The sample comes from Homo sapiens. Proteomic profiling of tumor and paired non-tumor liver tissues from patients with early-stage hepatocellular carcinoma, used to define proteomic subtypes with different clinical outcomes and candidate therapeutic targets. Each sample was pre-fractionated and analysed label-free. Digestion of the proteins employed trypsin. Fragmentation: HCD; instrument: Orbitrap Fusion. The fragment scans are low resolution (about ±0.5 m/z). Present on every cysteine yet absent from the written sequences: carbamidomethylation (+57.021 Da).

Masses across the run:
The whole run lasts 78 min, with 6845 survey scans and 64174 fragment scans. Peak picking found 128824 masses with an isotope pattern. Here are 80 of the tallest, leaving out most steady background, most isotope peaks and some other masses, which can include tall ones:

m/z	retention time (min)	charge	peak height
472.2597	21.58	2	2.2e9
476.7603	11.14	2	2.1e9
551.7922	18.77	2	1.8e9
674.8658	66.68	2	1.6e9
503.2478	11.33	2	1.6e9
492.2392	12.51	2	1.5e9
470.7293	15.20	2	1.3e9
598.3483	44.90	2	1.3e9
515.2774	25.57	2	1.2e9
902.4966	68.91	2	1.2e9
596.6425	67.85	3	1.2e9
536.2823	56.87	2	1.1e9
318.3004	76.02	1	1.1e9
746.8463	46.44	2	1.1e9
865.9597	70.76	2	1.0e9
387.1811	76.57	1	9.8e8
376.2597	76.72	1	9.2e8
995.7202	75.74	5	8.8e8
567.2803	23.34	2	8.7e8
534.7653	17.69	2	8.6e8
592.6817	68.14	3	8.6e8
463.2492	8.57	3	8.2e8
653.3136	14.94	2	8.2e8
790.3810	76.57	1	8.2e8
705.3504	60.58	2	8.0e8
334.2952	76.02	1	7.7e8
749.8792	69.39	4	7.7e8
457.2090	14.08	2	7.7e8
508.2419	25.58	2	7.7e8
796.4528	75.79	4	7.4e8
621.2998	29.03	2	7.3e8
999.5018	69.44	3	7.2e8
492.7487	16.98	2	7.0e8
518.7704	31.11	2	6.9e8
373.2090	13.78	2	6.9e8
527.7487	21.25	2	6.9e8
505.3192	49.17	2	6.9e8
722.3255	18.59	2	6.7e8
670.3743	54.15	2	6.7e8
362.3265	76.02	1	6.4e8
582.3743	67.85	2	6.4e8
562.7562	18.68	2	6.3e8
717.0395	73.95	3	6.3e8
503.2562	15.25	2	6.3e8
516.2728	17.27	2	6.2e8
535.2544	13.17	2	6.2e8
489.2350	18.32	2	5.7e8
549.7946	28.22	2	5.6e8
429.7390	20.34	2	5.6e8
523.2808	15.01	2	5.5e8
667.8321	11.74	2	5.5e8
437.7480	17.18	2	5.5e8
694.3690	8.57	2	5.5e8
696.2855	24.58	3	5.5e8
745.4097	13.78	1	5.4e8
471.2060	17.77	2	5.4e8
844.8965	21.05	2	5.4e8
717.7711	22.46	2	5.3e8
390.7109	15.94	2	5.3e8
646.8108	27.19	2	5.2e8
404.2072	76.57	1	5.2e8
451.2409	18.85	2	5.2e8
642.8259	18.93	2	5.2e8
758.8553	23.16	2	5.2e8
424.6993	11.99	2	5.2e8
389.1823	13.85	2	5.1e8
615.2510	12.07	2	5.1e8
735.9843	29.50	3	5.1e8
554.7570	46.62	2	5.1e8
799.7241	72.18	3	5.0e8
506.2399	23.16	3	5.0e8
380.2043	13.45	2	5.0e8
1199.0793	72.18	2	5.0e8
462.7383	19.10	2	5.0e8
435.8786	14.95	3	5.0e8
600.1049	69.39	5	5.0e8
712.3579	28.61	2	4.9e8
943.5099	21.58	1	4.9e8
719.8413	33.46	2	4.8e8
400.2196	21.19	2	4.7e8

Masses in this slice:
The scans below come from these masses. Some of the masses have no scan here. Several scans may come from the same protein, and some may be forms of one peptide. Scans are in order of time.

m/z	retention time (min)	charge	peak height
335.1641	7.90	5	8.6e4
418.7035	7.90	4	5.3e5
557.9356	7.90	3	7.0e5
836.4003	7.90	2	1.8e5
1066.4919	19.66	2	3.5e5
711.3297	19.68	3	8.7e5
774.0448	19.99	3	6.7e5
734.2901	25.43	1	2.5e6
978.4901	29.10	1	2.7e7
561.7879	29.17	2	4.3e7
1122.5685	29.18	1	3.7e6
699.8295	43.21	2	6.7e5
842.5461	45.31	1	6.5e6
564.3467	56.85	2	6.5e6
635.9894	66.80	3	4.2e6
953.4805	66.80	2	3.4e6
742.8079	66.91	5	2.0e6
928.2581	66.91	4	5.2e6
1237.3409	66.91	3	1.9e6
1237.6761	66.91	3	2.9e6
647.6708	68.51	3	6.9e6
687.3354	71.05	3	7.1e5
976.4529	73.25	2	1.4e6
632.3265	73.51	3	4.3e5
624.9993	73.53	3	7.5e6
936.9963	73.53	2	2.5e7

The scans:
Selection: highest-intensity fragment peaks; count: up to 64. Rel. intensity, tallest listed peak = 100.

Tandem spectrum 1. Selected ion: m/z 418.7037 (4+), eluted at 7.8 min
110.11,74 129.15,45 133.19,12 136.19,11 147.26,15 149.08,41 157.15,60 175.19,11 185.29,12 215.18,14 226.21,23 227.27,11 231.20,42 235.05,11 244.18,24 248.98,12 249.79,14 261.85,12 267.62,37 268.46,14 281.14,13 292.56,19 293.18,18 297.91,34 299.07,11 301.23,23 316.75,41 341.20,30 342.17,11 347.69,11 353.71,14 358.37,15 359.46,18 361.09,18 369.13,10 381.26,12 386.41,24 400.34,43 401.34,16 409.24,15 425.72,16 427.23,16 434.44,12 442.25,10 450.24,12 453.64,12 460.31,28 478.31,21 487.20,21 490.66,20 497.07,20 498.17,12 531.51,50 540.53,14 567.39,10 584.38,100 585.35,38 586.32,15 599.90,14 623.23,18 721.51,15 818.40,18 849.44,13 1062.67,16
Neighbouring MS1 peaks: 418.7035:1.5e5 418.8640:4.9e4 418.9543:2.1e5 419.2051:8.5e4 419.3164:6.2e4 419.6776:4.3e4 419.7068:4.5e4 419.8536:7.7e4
Top candidate: ALECHPDKHPENPK
Reliability: very high
Protein: DnaJ homolog subfamily C member 12 (DNAJC12, Q9UKB3)
Fragment annotation:
584.38,y5
110.11,Imm-H
157.15,a2
531.51,y9^2+
129.15,y1-H2O
400.34,y10^3+
585.35,y5 isotope
341.20,y3-NH3
244.18,y2
226.21,y2-H2O
487.20,y4
425.72,y7^2+
147.26,y1
358.37,y3
721.51,y6
599.90,y10^2+
849.44,y7
185.29,b2
567.39,y5-NH3

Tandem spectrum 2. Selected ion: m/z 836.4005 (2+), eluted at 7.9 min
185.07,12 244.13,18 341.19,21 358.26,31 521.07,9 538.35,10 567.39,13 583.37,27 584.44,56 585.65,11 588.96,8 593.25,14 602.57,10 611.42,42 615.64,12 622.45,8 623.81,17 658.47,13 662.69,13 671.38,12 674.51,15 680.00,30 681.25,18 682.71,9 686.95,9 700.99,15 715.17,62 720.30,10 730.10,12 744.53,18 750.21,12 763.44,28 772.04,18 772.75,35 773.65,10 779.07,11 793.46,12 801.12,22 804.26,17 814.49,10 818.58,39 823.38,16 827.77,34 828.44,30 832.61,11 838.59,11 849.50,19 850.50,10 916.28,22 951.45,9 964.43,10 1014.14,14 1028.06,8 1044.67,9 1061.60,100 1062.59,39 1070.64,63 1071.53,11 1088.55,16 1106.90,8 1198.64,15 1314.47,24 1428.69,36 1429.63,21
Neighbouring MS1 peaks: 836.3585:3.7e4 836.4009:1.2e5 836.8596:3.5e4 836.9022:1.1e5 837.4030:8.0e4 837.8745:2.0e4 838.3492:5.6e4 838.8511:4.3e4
Same neutral mass as scan 1, at another charge and at about the same time. Recurring here: that scan's b2, y2, y3, y5 and y7.
Top candidate: ALECHPDKHPENPK
Reliability: very high
Protein: DnaJ homolog subfamily C member 12 (DNAJC12, Q9UKB3)
Fragment annotation:
1061.60,y9
715.17,b12^2+
584.44,y5
611.42,b5
1062.59,y9 isotope
1428.69,b12
827.77,p-H2O^2+
358.26,y3
680.00,y11^2+
763.44,b13^2+
583.37,a5
801.12,y13^2+
341.19,y3-NH3
1429.63,b12 isotope
849.50,y7
244.13,y2
744.53,y12^2+
1088.55,b9
823.38,b7
1198.64,y10
593.25,b5-H2O
567.39,y5-NH3
185.07,b2
850.50,y7 isotope
964.43,y8
951.45,b8

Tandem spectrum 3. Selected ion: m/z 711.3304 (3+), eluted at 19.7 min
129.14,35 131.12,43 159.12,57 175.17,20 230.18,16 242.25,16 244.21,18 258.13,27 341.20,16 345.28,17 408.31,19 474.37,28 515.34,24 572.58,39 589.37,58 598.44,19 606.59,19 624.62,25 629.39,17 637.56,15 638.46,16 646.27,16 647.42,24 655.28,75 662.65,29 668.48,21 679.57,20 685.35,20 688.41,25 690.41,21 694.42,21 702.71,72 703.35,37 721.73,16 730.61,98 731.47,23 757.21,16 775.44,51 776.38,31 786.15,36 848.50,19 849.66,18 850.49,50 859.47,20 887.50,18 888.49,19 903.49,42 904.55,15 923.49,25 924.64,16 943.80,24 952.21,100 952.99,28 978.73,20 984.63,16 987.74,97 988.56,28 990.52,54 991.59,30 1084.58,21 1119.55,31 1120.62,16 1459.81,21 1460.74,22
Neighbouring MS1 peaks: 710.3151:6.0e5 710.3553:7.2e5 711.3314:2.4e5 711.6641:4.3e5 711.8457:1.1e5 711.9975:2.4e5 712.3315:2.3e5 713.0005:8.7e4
Top candidate: SAAGEQEPDKESGASVDEVAR
Reliability: very high
Protein: Methionine aminopeptidase 2 (METAP2, P50579)
Fragment annotation:
952.21,y18^2+
730.61,y14^2+
987.74,y19^2+
655.28,b7-H2O
589.37,y5
159.12,b2
990.52,y10
775.44,y7
131.12,a2
903.49,y9
776.38,y7 isotope
1119.55,y11
991.59,y10 isotope
474.37,y4
688.41,y6
923.49,y17^2+
624.62,y12^2+
1460.74,y14 isotope
1459.81,y14
175.17,y1
679.57,b14^2+
345.28,y3
230.18,b3
1120.62,y11 isotope
904.55,y9 isotope

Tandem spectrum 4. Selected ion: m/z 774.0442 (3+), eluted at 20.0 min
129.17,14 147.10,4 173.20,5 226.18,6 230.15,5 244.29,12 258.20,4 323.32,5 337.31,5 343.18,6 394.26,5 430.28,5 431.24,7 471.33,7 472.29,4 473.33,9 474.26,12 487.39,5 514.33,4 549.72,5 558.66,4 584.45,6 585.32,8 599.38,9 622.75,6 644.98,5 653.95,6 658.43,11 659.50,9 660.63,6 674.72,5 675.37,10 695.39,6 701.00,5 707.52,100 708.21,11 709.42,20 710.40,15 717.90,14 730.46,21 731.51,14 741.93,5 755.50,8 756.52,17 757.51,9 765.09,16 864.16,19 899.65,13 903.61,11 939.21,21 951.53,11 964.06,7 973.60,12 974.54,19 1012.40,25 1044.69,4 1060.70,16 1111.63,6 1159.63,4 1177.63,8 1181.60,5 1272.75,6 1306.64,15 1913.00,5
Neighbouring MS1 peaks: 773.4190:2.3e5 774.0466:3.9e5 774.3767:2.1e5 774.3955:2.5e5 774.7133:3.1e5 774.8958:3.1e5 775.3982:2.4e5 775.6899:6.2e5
Top candidate: AEPPKAPEQEQAAPGPAAGGEAPK + a sodium ion in place of a proton (+21.982 Da) (site open)
Reliability: low
Lower-ranked matches: DQDLIFSAAFEAQSCYLLTK [very low]; TKRTGYESGEYEM[+15.9949]LGEGLGVK [very low]
Protein: Brain acid soluble protein 1 (BASP1, P80723), if the peptide is right
Fragment annotation (best match):
707.52,y22^3+
1012.40,y21^2+
864.16,y18^2+
1060.70,y22^2+
129.17,y1-H2O
899.65,y19^2+ or b19^2+
973.60,y11
244.29,y2
675.37,y21^3+
1177.63,a11
622.75,y14^2+
226.18,y2-H2O
741.93,y16-H2O^2+
487.39,y11^2+
173.20,a2
558.66,y13^2+
147.10,y1
1044.69,y12

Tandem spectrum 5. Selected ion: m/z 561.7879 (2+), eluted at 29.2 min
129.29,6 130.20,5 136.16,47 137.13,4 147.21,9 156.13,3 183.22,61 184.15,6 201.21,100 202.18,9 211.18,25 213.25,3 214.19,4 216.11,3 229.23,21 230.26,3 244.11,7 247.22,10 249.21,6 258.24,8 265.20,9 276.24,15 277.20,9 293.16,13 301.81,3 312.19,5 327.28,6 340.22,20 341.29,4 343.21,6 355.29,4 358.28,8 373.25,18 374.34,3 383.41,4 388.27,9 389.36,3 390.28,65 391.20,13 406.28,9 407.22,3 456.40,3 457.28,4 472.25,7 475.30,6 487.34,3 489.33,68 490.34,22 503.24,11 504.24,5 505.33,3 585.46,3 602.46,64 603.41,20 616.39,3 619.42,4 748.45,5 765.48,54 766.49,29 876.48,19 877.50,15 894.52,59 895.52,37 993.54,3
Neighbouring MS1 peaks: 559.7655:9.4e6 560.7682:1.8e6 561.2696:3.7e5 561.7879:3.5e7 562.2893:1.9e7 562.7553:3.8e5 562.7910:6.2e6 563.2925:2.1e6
Top candidate: Q[+0.9840]VEYLVNEK
Reliability: very high
Protein: Aspartate aminotransferase, cytoplasmic (GOT1, P17174)
Fragment annotation:
201.21,a2
489.33,y4
390.28,y3
602.46,y5
894.52,y7
765.48,y6
136.16,Imm-Y
895.52,y7 isotope
766.49,y6 isotope
211.18,b2-H2O
490.34,y4 isotope
229.23,b2
603.41,y5 isotope
340.22,b3-H2O
876.48,y7-H2O
373.25,y3-NH3
276.24,y2
391.20,y3 isotope
503.24,b4-H2O
147.21,y1
258.24,y2-H2O
358.28,b3
472.25,y4-NH3
748.45,y6-NH3
383.41,y6^2+
585.46,y5-NH3
374.34,y3-NH3 isotope
301.81,y5^2+
993.54,y8
616.39,b5-H2O

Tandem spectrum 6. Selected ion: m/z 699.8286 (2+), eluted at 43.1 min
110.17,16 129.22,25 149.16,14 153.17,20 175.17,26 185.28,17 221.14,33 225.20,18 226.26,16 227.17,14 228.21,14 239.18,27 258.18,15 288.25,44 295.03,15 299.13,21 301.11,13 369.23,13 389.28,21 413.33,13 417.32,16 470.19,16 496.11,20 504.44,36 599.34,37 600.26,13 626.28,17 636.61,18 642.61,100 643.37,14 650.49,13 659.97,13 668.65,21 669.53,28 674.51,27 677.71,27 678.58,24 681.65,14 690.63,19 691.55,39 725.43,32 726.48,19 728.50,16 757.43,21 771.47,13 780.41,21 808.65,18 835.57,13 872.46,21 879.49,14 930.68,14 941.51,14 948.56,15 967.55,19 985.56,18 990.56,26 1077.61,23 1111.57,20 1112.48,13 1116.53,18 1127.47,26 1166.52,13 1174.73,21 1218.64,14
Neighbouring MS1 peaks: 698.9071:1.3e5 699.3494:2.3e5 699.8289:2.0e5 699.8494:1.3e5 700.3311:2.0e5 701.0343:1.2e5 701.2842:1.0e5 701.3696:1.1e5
Top candidate: DYIPVDQEELR with a sodium ion in place of a proton (+21.982 Da); the site is not settled
Reliability: high
Protein: Cytoplasmic dynein 1 heavy chain 1 (DYNC1H1, Q14204)
Fragment annotation:
288.25,y2
725.43,b6
674.51,y5
175.17,y1
1111.57,b9
726.48,b6 isotope
967.55,y8-H2O
985.56,y8
417.32,y3
110.17,a1
771.47,y6-H2O
1112.48,b9 isotope
301.11,b2
835.57,b7-H2O

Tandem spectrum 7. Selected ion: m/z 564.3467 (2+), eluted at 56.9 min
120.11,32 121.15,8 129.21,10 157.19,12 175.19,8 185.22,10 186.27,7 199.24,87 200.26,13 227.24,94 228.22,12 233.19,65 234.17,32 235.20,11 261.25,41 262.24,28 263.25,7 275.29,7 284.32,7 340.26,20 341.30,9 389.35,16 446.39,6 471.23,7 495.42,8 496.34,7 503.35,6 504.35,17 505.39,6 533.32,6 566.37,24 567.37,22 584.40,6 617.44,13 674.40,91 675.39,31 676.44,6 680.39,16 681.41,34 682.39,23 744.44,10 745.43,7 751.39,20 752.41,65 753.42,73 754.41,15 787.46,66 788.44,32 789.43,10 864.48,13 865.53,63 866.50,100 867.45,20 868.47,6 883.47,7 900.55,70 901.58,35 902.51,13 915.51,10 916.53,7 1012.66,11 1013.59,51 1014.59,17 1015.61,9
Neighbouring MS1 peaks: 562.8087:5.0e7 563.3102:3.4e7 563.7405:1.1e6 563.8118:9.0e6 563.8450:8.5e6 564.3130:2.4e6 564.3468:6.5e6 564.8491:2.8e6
Top candidate: ALRLVEAISR
Reliability: moderate
Lower-ranked matches: ILLLGLDNAGK selected as M+1 [very low]
Protein: Cytoplasmic dynein 1 heavy chain 1 (DYNC1H1, Q14204), if the peptide is right
Fragment annotation (best match):
866.50,b8
674.40,y6
753.42,b7
787.46,y7
788.44,y7 isotope
675.39,y6 isotope
867.45,b8 isotope
754.41,b7 isotope
157.19,a2 or y1-H2O
185.22,b2
175.19,y1
446.39,y4

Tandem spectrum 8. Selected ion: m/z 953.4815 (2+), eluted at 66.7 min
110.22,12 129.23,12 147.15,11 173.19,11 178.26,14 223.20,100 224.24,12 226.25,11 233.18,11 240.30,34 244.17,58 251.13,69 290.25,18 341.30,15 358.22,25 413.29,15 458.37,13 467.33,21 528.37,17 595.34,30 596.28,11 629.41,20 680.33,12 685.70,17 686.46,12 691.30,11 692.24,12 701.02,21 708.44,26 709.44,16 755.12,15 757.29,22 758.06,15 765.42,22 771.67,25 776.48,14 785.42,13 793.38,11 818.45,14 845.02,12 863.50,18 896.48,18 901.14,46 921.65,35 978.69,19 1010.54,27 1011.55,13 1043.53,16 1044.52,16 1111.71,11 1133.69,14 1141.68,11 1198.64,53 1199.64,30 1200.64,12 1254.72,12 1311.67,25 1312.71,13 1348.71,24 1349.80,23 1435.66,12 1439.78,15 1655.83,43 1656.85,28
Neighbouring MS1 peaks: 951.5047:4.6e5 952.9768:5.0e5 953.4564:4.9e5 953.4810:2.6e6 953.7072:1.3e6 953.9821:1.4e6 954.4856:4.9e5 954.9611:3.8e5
Top candidate: HITDQIGMFSFTGLNPK
Reliability: very high
Protein: Aspartate aminotransferase, cytoplasmic (GOT1, P17174)
Fragment annotation:
223.20,a2
251.13,b2
244.17,y2
1198.64,y11
1655.83,y15
595.34,b5
1199.64,y11 isotope
1656.85,y15 isotope
1010.54,y9
708.44,b6
1311.67,y12
358.22,y3
765.42,b7
467.33,b4
629.41,y6
863.50,y8
896.48,b8
528.37,y5
1043.53,b9
1439.78,y13
341.30,y3-NH3
776.48,y7
1011.55,y9 isotope
1312.71,y12 isotope
680.33,a6
129.23,y1-H2O
1435.66,b13
233.18,b2-H2O
691.30,b6-NH3
147.15,y1
596.28,b5 isotope
226.25,y2-H2O
1141.68,y10

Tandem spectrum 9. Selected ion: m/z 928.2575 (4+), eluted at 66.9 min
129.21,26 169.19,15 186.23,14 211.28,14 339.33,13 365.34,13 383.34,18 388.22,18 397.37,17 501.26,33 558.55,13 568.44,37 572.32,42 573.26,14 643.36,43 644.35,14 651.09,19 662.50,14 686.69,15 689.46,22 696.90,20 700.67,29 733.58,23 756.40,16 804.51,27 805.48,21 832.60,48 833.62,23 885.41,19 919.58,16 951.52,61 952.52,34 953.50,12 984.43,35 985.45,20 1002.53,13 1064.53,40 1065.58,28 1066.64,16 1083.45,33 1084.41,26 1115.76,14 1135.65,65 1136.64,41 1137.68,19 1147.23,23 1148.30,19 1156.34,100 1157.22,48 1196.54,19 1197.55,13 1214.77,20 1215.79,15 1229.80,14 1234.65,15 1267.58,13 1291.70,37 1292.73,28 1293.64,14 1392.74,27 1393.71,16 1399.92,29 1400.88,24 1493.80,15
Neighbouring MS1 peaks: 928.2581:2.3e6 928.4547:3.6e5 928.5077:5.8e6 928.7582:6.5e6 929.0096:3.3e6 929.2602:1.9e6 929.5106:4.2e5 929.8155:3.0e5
Top candidate: GKPVSVPLKPLIAVPTTSGTGSETTGVAIFDYEHLK
Reliability: high
Protein: Hydroxyacid-oxoacid transhydrogenase, mitochondrial (ADHFE1, Q8IWW8)
Fragment annotation:
1156.34,y22^2+
1135.65,y9
951.52,y7
1136.64,y9 isotope
1064.53,y8
568.44,b6 or y9^2+
1291.70,y11
952.52,y7 isotope
700.67,b14^2+
1399.92,b14
1065.58,y8 isotope
1292.73,y11 isotope
1392.74,y12
804.51,y6
129.21,y1-H2O
1400.88,b14 isotope
1147.23,y22-H2O^2+
689.46,y5
696.90,y12^2+ or b22^3+
651.09,b13^2+
397.37,y3
1393.71,y12 isotope
169.19,b2-NH3
1493.80,y13
1234.65,y10
1229.80,b12
186.23,b2
365.34,b4-NH3

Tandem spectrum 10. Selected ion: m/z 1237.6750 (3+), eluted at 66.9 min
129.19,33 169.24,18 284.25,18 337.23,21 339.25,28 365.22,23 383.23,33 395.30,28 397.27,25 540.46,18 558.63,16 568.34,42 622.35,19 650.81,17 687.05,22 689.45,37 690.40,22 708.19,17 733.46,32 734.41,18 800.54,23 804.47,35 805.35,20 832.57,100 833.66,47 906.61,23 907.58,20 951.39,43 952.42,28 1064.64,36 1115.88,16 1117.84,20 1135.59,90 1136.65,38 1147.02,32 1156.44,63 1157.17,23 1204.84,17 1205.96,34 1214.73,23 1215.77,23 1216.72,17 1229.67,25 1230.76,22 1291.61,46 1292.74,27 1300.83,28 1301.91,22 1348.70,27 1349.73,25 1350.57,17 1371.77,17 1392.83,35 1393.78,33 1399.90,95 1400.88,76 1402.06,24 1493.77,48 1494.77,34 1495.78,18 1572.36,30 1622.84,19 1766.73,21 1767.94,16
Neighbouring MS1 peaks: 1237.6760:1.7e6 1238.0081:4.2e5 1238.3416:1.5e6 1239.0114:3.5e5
Top candidate: GKPVSVPLKPLIAVPTTSGTGSETTGVAIFDYEHLK selected as M+1
Reliability: high
Protein: Hydroxyacid-oxoacid transhydrogenase, mitochondrial (ADHFE1, Q8IWW8)
Fragment annotation:
1399.90,b14
1135.59,y9
1400.88,b14 isotope
1156.44,y22^2+
1493.77,y13
1291.61,y11
951.39,y7
568.34,b6
1136.65,y9 isotope
689.45,y5
1064.64,y8
1392.83,y12
804.47,y6
1205.96,y23^2+
1494.77,y13 isotope
129.19,y1-H2O
1393.78,y12 isotope
952.42,y7 isotope
1300.83,b13
1292.74,y11 isotope
1229.67,b12 or b26-H2O^2+
397.27,y3
906.61,b9
365.22,b4-NH3
1301.91,b13 isotope
1766.73,y16
805.35,y6 isotope
1622.84,y14
169.24,b2-NH3
650.81,b13^2+

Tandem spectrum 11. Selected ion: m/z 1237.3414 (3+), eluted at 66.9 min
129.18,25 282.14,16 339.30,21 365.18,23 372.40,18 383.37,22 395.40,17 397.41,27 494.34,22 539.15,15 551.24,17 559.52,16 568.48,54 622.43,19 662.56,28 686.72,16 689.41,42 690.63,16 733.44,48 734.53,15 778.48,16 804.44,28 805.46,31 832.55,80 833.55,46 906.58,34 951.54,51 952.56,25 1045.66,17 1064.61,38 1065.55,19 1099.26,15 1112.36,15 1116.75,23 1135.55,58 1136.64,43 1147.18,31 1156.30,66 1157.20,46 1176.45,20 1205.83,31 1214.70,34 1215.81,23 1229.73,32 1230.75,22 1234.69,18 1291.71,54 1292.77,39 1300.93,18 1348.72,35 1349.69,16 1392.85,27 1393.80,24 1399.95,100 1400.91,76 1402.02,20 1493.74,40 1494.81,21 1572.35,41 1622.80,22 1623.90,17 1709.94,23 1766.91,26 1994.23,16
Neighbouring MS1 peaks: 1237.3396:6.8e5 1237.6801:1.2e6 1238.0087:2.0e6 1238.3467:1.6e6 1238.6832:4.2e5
The same neutral mass as scan 9, at another charge and at about the same time. Shared peaks include that scan's y7, y8, y9, y10, y11, y12, y13 and y22^2+.
Top candidate: GKPVSVPLKPLIAVPTTSGTGSETTGVAIFDYEHLK
Reliability: very high
Protein: Hydroxyacid-oxoacid transhydrogenase, mitochondrial (ADHFE1, Q8IWW8)
Fragment annotation:
1399.95,b14
1400.91,b14 isotope
1156.30,y22^2+
1135.55,y9
1291.71,y11
568.48,b6 or y9^2+
951.54,y7
1136.64,y9 isotope
689.41,y5
1493.74,y13
1292.77,y11 isotope
1064.61,y8
906.58,b9
1229.73,b12 or b26-H2O^2+
1205.83,y23^2+
1147.18,y22-H2O^2+
804.44,y6
1392.85,y12
397.41,y3
1766.91,y16
952.56,y7 isotope
129.18,y1-H2O
1393.80,y12 isotope
365.18,b4-NH3
1116.75,b11
1709.94,y15
1622.80,y14
1494.81,y13 isotope
1065.55,y8 isotope
1300.93,b13
1234.69,y10
1623.90,y14 isotope
778.48,b8

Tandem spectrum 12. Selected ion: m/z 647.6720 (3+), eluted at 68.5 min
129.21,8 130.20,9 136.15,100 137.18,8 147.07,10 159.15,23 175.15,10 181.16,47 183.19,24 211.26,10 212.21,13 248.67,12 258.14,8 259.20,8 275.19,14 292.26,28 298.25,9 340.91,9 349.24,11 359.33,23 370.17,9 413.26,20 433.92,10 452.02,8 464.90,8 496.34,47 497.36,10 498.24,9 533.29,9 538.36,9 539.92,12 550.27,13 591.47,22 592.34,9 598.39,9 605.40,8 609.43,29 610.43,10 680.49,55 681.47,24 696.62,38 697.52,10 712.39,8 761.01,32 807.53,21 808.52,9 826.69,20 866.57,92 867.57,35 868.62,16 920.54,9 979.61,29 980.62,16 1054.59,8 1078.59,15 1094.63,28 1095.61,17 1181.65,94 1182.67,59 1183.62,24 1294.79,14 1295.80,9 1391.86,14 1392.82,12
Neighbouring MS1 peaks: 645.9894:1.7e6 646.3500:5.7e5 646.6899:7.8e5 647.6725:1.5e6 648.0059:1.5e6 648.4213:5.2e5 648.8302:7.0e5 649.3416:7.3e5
Top candidate: YQGSNPISDIWAIHALR
Reliability: very high
Protein: Hydroxyacid-oxoacid transhydrogenase, mitochondrial (ADHFE1, Q8IWW8)
Fragment annotation:
136.15,Imm-Y
1181.65,y10
866.57,y7
1182.67,y10 isotope
680.49,y6
496.34,y4
696.62,y12^2+
867.57,y7 isotope
609.43,y5
979.61,y8
1094.63,y9
292.26,b2
681.47,y6 isotope
359.33,y3
159.15,Imm-W
591.47,y10^2+ or y5-H2O
1095.61,y9 isotope
980.62,y8 isotope
1294.79,y11
1391.86,y12
275.19,b2-NH3
550.27,b5
248.67,y4^2+
1392.82,y12 isotope
349.24,b3
610.43,y5 isotope
497.36,y4 isotope
175.15,y1
433.92,y7^2+
1295.80,y11 isotope
340.91,y6^2+
533.29,b5-NH3
538.36,b10^2+
464.90,y12^3+

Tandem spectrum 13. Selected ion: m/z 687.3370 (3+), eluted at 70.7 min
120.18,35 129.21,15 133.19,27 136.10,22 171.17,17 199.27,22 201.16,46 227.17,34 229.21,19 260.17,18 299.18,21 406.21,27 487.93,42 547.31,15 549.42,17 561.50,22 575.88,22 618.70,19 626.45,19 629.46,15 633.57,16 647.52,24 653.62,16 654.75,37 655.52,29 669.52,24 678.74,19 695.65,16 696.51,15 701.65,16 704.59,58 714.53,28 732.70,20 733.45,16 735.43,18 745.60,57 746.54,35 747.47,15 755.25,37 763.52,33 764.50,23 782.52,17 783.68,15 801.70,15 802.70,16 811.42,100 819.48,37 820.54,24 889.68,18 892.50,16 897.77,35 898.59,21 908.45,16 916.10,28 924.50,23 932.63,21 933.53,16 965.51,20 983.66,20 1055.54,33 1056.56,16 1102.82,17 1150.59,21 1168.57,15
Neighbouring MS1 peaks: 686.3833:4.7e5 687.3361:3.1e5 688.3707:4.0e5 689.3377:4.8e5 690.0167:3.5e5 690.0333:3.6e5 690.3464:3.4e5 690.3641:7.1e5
Top candidate: not identified

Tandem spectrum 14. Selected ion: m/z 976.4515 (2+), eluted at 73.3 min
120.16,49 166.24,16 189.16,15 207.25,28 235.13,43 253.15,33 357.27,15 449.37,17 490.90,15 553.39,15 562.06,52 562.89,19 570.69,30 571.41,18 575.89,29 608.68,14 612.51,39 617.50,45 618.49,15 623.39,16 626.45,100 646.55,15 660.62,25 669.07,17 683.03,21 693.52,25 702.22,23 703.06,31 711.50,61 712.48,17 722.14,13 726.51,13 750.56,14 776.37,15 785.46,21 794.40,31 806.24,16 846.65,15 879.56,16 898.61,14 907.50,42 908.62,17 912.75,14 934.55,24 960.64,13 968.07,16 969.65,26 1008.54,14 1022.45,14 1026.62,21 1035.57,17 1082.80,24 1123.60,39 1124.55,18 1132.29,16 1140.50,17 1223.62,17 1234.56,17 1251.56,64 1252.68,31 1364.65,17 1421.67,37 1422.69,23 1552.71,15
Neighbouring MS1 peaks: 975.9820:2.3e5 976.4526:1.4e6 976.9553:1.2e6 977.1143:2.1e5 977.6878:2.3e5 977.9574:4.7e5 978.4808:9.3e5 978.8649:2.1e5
Top candidate: TPGTWNHITDQIGMFSF
Reliability: very high
Protein: Aspartate aminotransferase, cytoplasmic (GOT1, P17174)
Fragment annotation:
626.45,b11^2+
1251.56,b11
711.50,b13^2+
120.16,Imm-F
235.13,y2-H2O
907.50,b8
1123.60,b10
1421.67,b13
253.15,y2
1252.68,b11 isotope
794.40,b7
1422.69,b13 isotope
683.03,b12^2+
1124.55,b10 isotope
908.62,b8 isotope
1223.62,a11
1364.65,b12
1234.56,b11-NH3
166.24,y1
357.27,b4
1552.71,b14
776.37,b7-H2O
1008.54,b9

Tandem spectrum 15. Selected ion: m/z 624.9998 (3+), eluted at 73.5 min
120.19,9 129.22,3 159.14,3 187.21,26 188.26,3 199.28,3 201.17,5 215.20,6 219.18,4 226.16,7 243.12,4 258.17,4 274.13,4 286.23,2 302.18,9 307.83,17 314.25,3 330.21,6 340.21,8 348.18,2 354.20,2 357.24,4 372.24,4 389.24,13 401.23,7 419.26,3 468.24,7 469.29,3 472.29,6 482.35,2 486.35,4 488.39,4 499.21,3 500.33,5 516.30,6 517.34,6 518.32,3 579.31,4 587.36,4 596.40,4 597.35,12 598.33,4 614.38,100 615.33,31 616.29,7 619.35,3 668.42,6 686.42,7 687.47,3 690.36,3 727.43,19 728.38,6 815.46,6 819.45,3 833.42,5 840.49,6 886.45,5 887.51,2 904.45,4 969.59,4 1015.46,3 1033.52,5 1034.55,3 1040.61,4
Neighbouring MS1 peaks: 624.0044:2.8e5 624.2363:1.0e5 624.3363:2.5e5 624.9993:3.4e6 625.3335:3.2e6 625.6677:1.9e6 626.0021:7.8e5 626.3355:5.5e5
Top candidate: TIDWVAFAEIIPQNQK
Reliability: very high
Protein: ATP synthase peripheral stalk subunit d, mitochondrial (ATP5PD, O75947)
Fragment annotation:
614.38,y5
187.21,a2
727.43,y6
307.83,y5^2+
389.24,y3
597.35,b5-H2O or y5-NH3
120.19,Imm-F
302.18,a3
686.42,b6
668.42,b6-H2O
516.30,b4
728.38,y6 isotope
215.20,b2
840.49,y7
815.46,b7-H2O
330.21,b3
500.33,y4-NH3
1033.52,b9
833.42,b7
904.45,b8
969.59,y8
372.24,y3-NH3
258.17,y2-NH3
596.40,y5-H2O
1040.61,y9
687.47,b6 isotope
159.14,Imm-W
1034.55,b9 isotope

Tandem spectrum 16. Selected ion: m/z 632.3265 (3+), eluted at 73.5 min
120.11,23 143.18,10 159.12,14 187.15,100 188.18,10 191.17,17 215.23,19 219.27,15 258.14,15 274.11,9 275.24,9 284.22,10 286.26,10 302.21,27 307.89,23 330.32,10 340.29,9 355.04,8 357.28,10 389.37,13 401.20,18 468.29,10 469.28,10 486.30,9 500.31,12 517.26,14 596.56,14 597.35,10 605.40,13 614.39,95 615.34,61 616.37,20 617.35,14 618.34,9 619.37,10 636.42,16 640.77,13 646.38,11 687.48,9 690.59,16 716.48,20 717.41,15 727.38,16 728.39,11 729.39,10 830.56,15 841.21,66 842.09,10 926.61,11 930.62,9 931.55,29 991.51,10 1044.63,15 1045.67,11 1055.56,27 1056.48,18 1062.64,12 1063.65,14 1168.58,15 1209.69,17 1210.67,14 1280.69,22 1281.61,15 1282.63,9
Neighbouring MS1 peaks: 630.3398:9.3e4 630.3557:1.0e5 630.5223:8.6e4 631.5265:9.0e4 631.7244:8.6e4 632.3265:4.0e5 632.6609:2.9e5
Against scan 15, this peptide measures about 21.98 Da heavier. Recurring here: that scan's b2, b3, y3, y5, y5^2+ and y6. Shifted by that mass: that scan's b9 to 1055.56, y8 to 991.51, y9 to 1062.64.
Top candidate: TIDWVAFAEIIPQNQK plus a sodium ion in place of a proton (+21.982 Da), site not determined
Reliability: high
Protein: ATP synthase peripheral stalk subunit d, mitochondrial (ATP5PD, O75947)
Fragment annotation:
187.15,a2
614.39,y5
841.21,y14^2+
1055.56,b9
302.21,a3
120.11,Imm-F
307.89,y5^2+
1280.69,y11
215.23,b2
1056.48,b9 isotope
1209.69,y10
690.59,y12^2+
727.38,y6
258.14,y2-NH3
1168.58,b10
1044.63,y9-H2O
517.26,y4
1210.67,y10 isotope
159.12,Imm-W
389.37,y3
605.40,y10^2+
500.31,y4-NH3
1062.64,y9
1045.67,y9-H2O isotope
991.51,y8
330.32,b3
275.24,y2

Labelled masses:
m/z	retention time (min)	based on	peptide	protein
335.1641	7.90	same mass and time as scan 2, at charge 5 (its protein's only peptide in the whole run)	ALECHPDKHPENPK	DNAJC12 (rests on one peptide)
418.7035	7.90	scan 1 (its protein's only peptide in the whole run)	ALECHPDKHPENPK	DNAJC12 (rests on one peptide)
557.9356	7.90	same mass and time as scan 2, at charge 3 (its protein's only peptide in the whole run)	ALECHPDKHPENPK	DNAJC12 (rests on one peptide)
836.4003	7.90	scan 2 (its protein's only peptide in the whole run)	ALECHPDKHPENPK	DNAJC12 (rests on one peptide)
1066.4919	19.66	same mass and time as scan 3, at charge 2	SAAGEQEPDKESGASVDEVAR	METAP2
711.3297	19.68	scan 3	SAAGEQEPDKESGASVDEVAR	METAP2
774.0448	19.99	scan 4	AEPPKAPEQEQAAPGPAAGGEAPK with a sodium ion in place of a proton (+21.982 Da); the site is not settled (only a guess)	BASP1, if the peptide is right
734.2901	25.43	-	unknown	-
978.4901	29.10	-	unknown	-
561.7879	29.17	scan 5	Q[+0.9840]VEYLVNEK	GOT1
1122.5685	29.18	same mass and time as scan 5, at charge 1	Q[+0.9840]VEYLVNEK	GOT1
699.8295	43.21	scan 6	DYIPVDQEELR + a sodium ion in place of a proton (+21.982 Da) (site open)	DYNC1H1
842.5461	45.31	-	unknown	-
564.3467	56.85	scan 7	ALRLVEAISR (uncertain)	DYNC1H1, if the peptide is right
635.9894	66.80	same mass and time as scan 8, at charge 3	HITDQIGMFSFTGLNPK	GOT1
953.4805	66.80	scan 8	HITDQIGMFSFTGLNPK	GOT1
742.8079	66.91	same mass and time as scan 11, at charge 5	GKPVSVPLKPLIAVPTTSGTGSETTGVAIFDYEHLK	ADHFE1
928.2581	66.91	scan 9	GKPVSVPLKPLIAVPTTSGTGSETTGVAIFDYEHLK	ADHFE1
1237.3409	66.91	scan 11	GKPVSVPLKPLIAVPTTSGTGSETTGVAIFDYEHLK	ADHFE1
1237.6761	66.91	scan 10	GKPVSVPLKPLIAVPTTSGTGSETTGVAIFDYEHLK selected as M+1	ADHFE1
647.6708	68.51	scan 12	YQGSNPISDIWAIHALR	ADHFE1
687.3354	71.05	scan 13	unknown	-
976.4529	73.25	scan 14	TPGTWNHITDQIGMFSF	GOT1
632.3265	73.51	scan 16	TIDWVAFAEIIPQNQK with a sodium ion in place of a proton (+21.982 Da); the site is not settled	ATP5PD
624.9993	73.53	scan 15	TIDWVAFAEIIPQNQK	ATP5PD
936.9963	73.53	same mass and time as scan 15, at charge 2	TIDWVAFAEIIPQNQK	ATP5PD

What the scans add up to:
- Scans 5, 8 and 14: 3 peptides of Aspartate aminotransferase, cytoplasmic (GOT1, P17174). These scans cover residues 347-378 of its 413 residues.
- Scans 9, 10, 11 and 12: 2 peptides of Hydroxyacid-oxoacid transhydrogenase, mitochondrial (ADHFE1, Q8IWW8). These scans cover residues 171-206 and 272-288 of its 467 residues.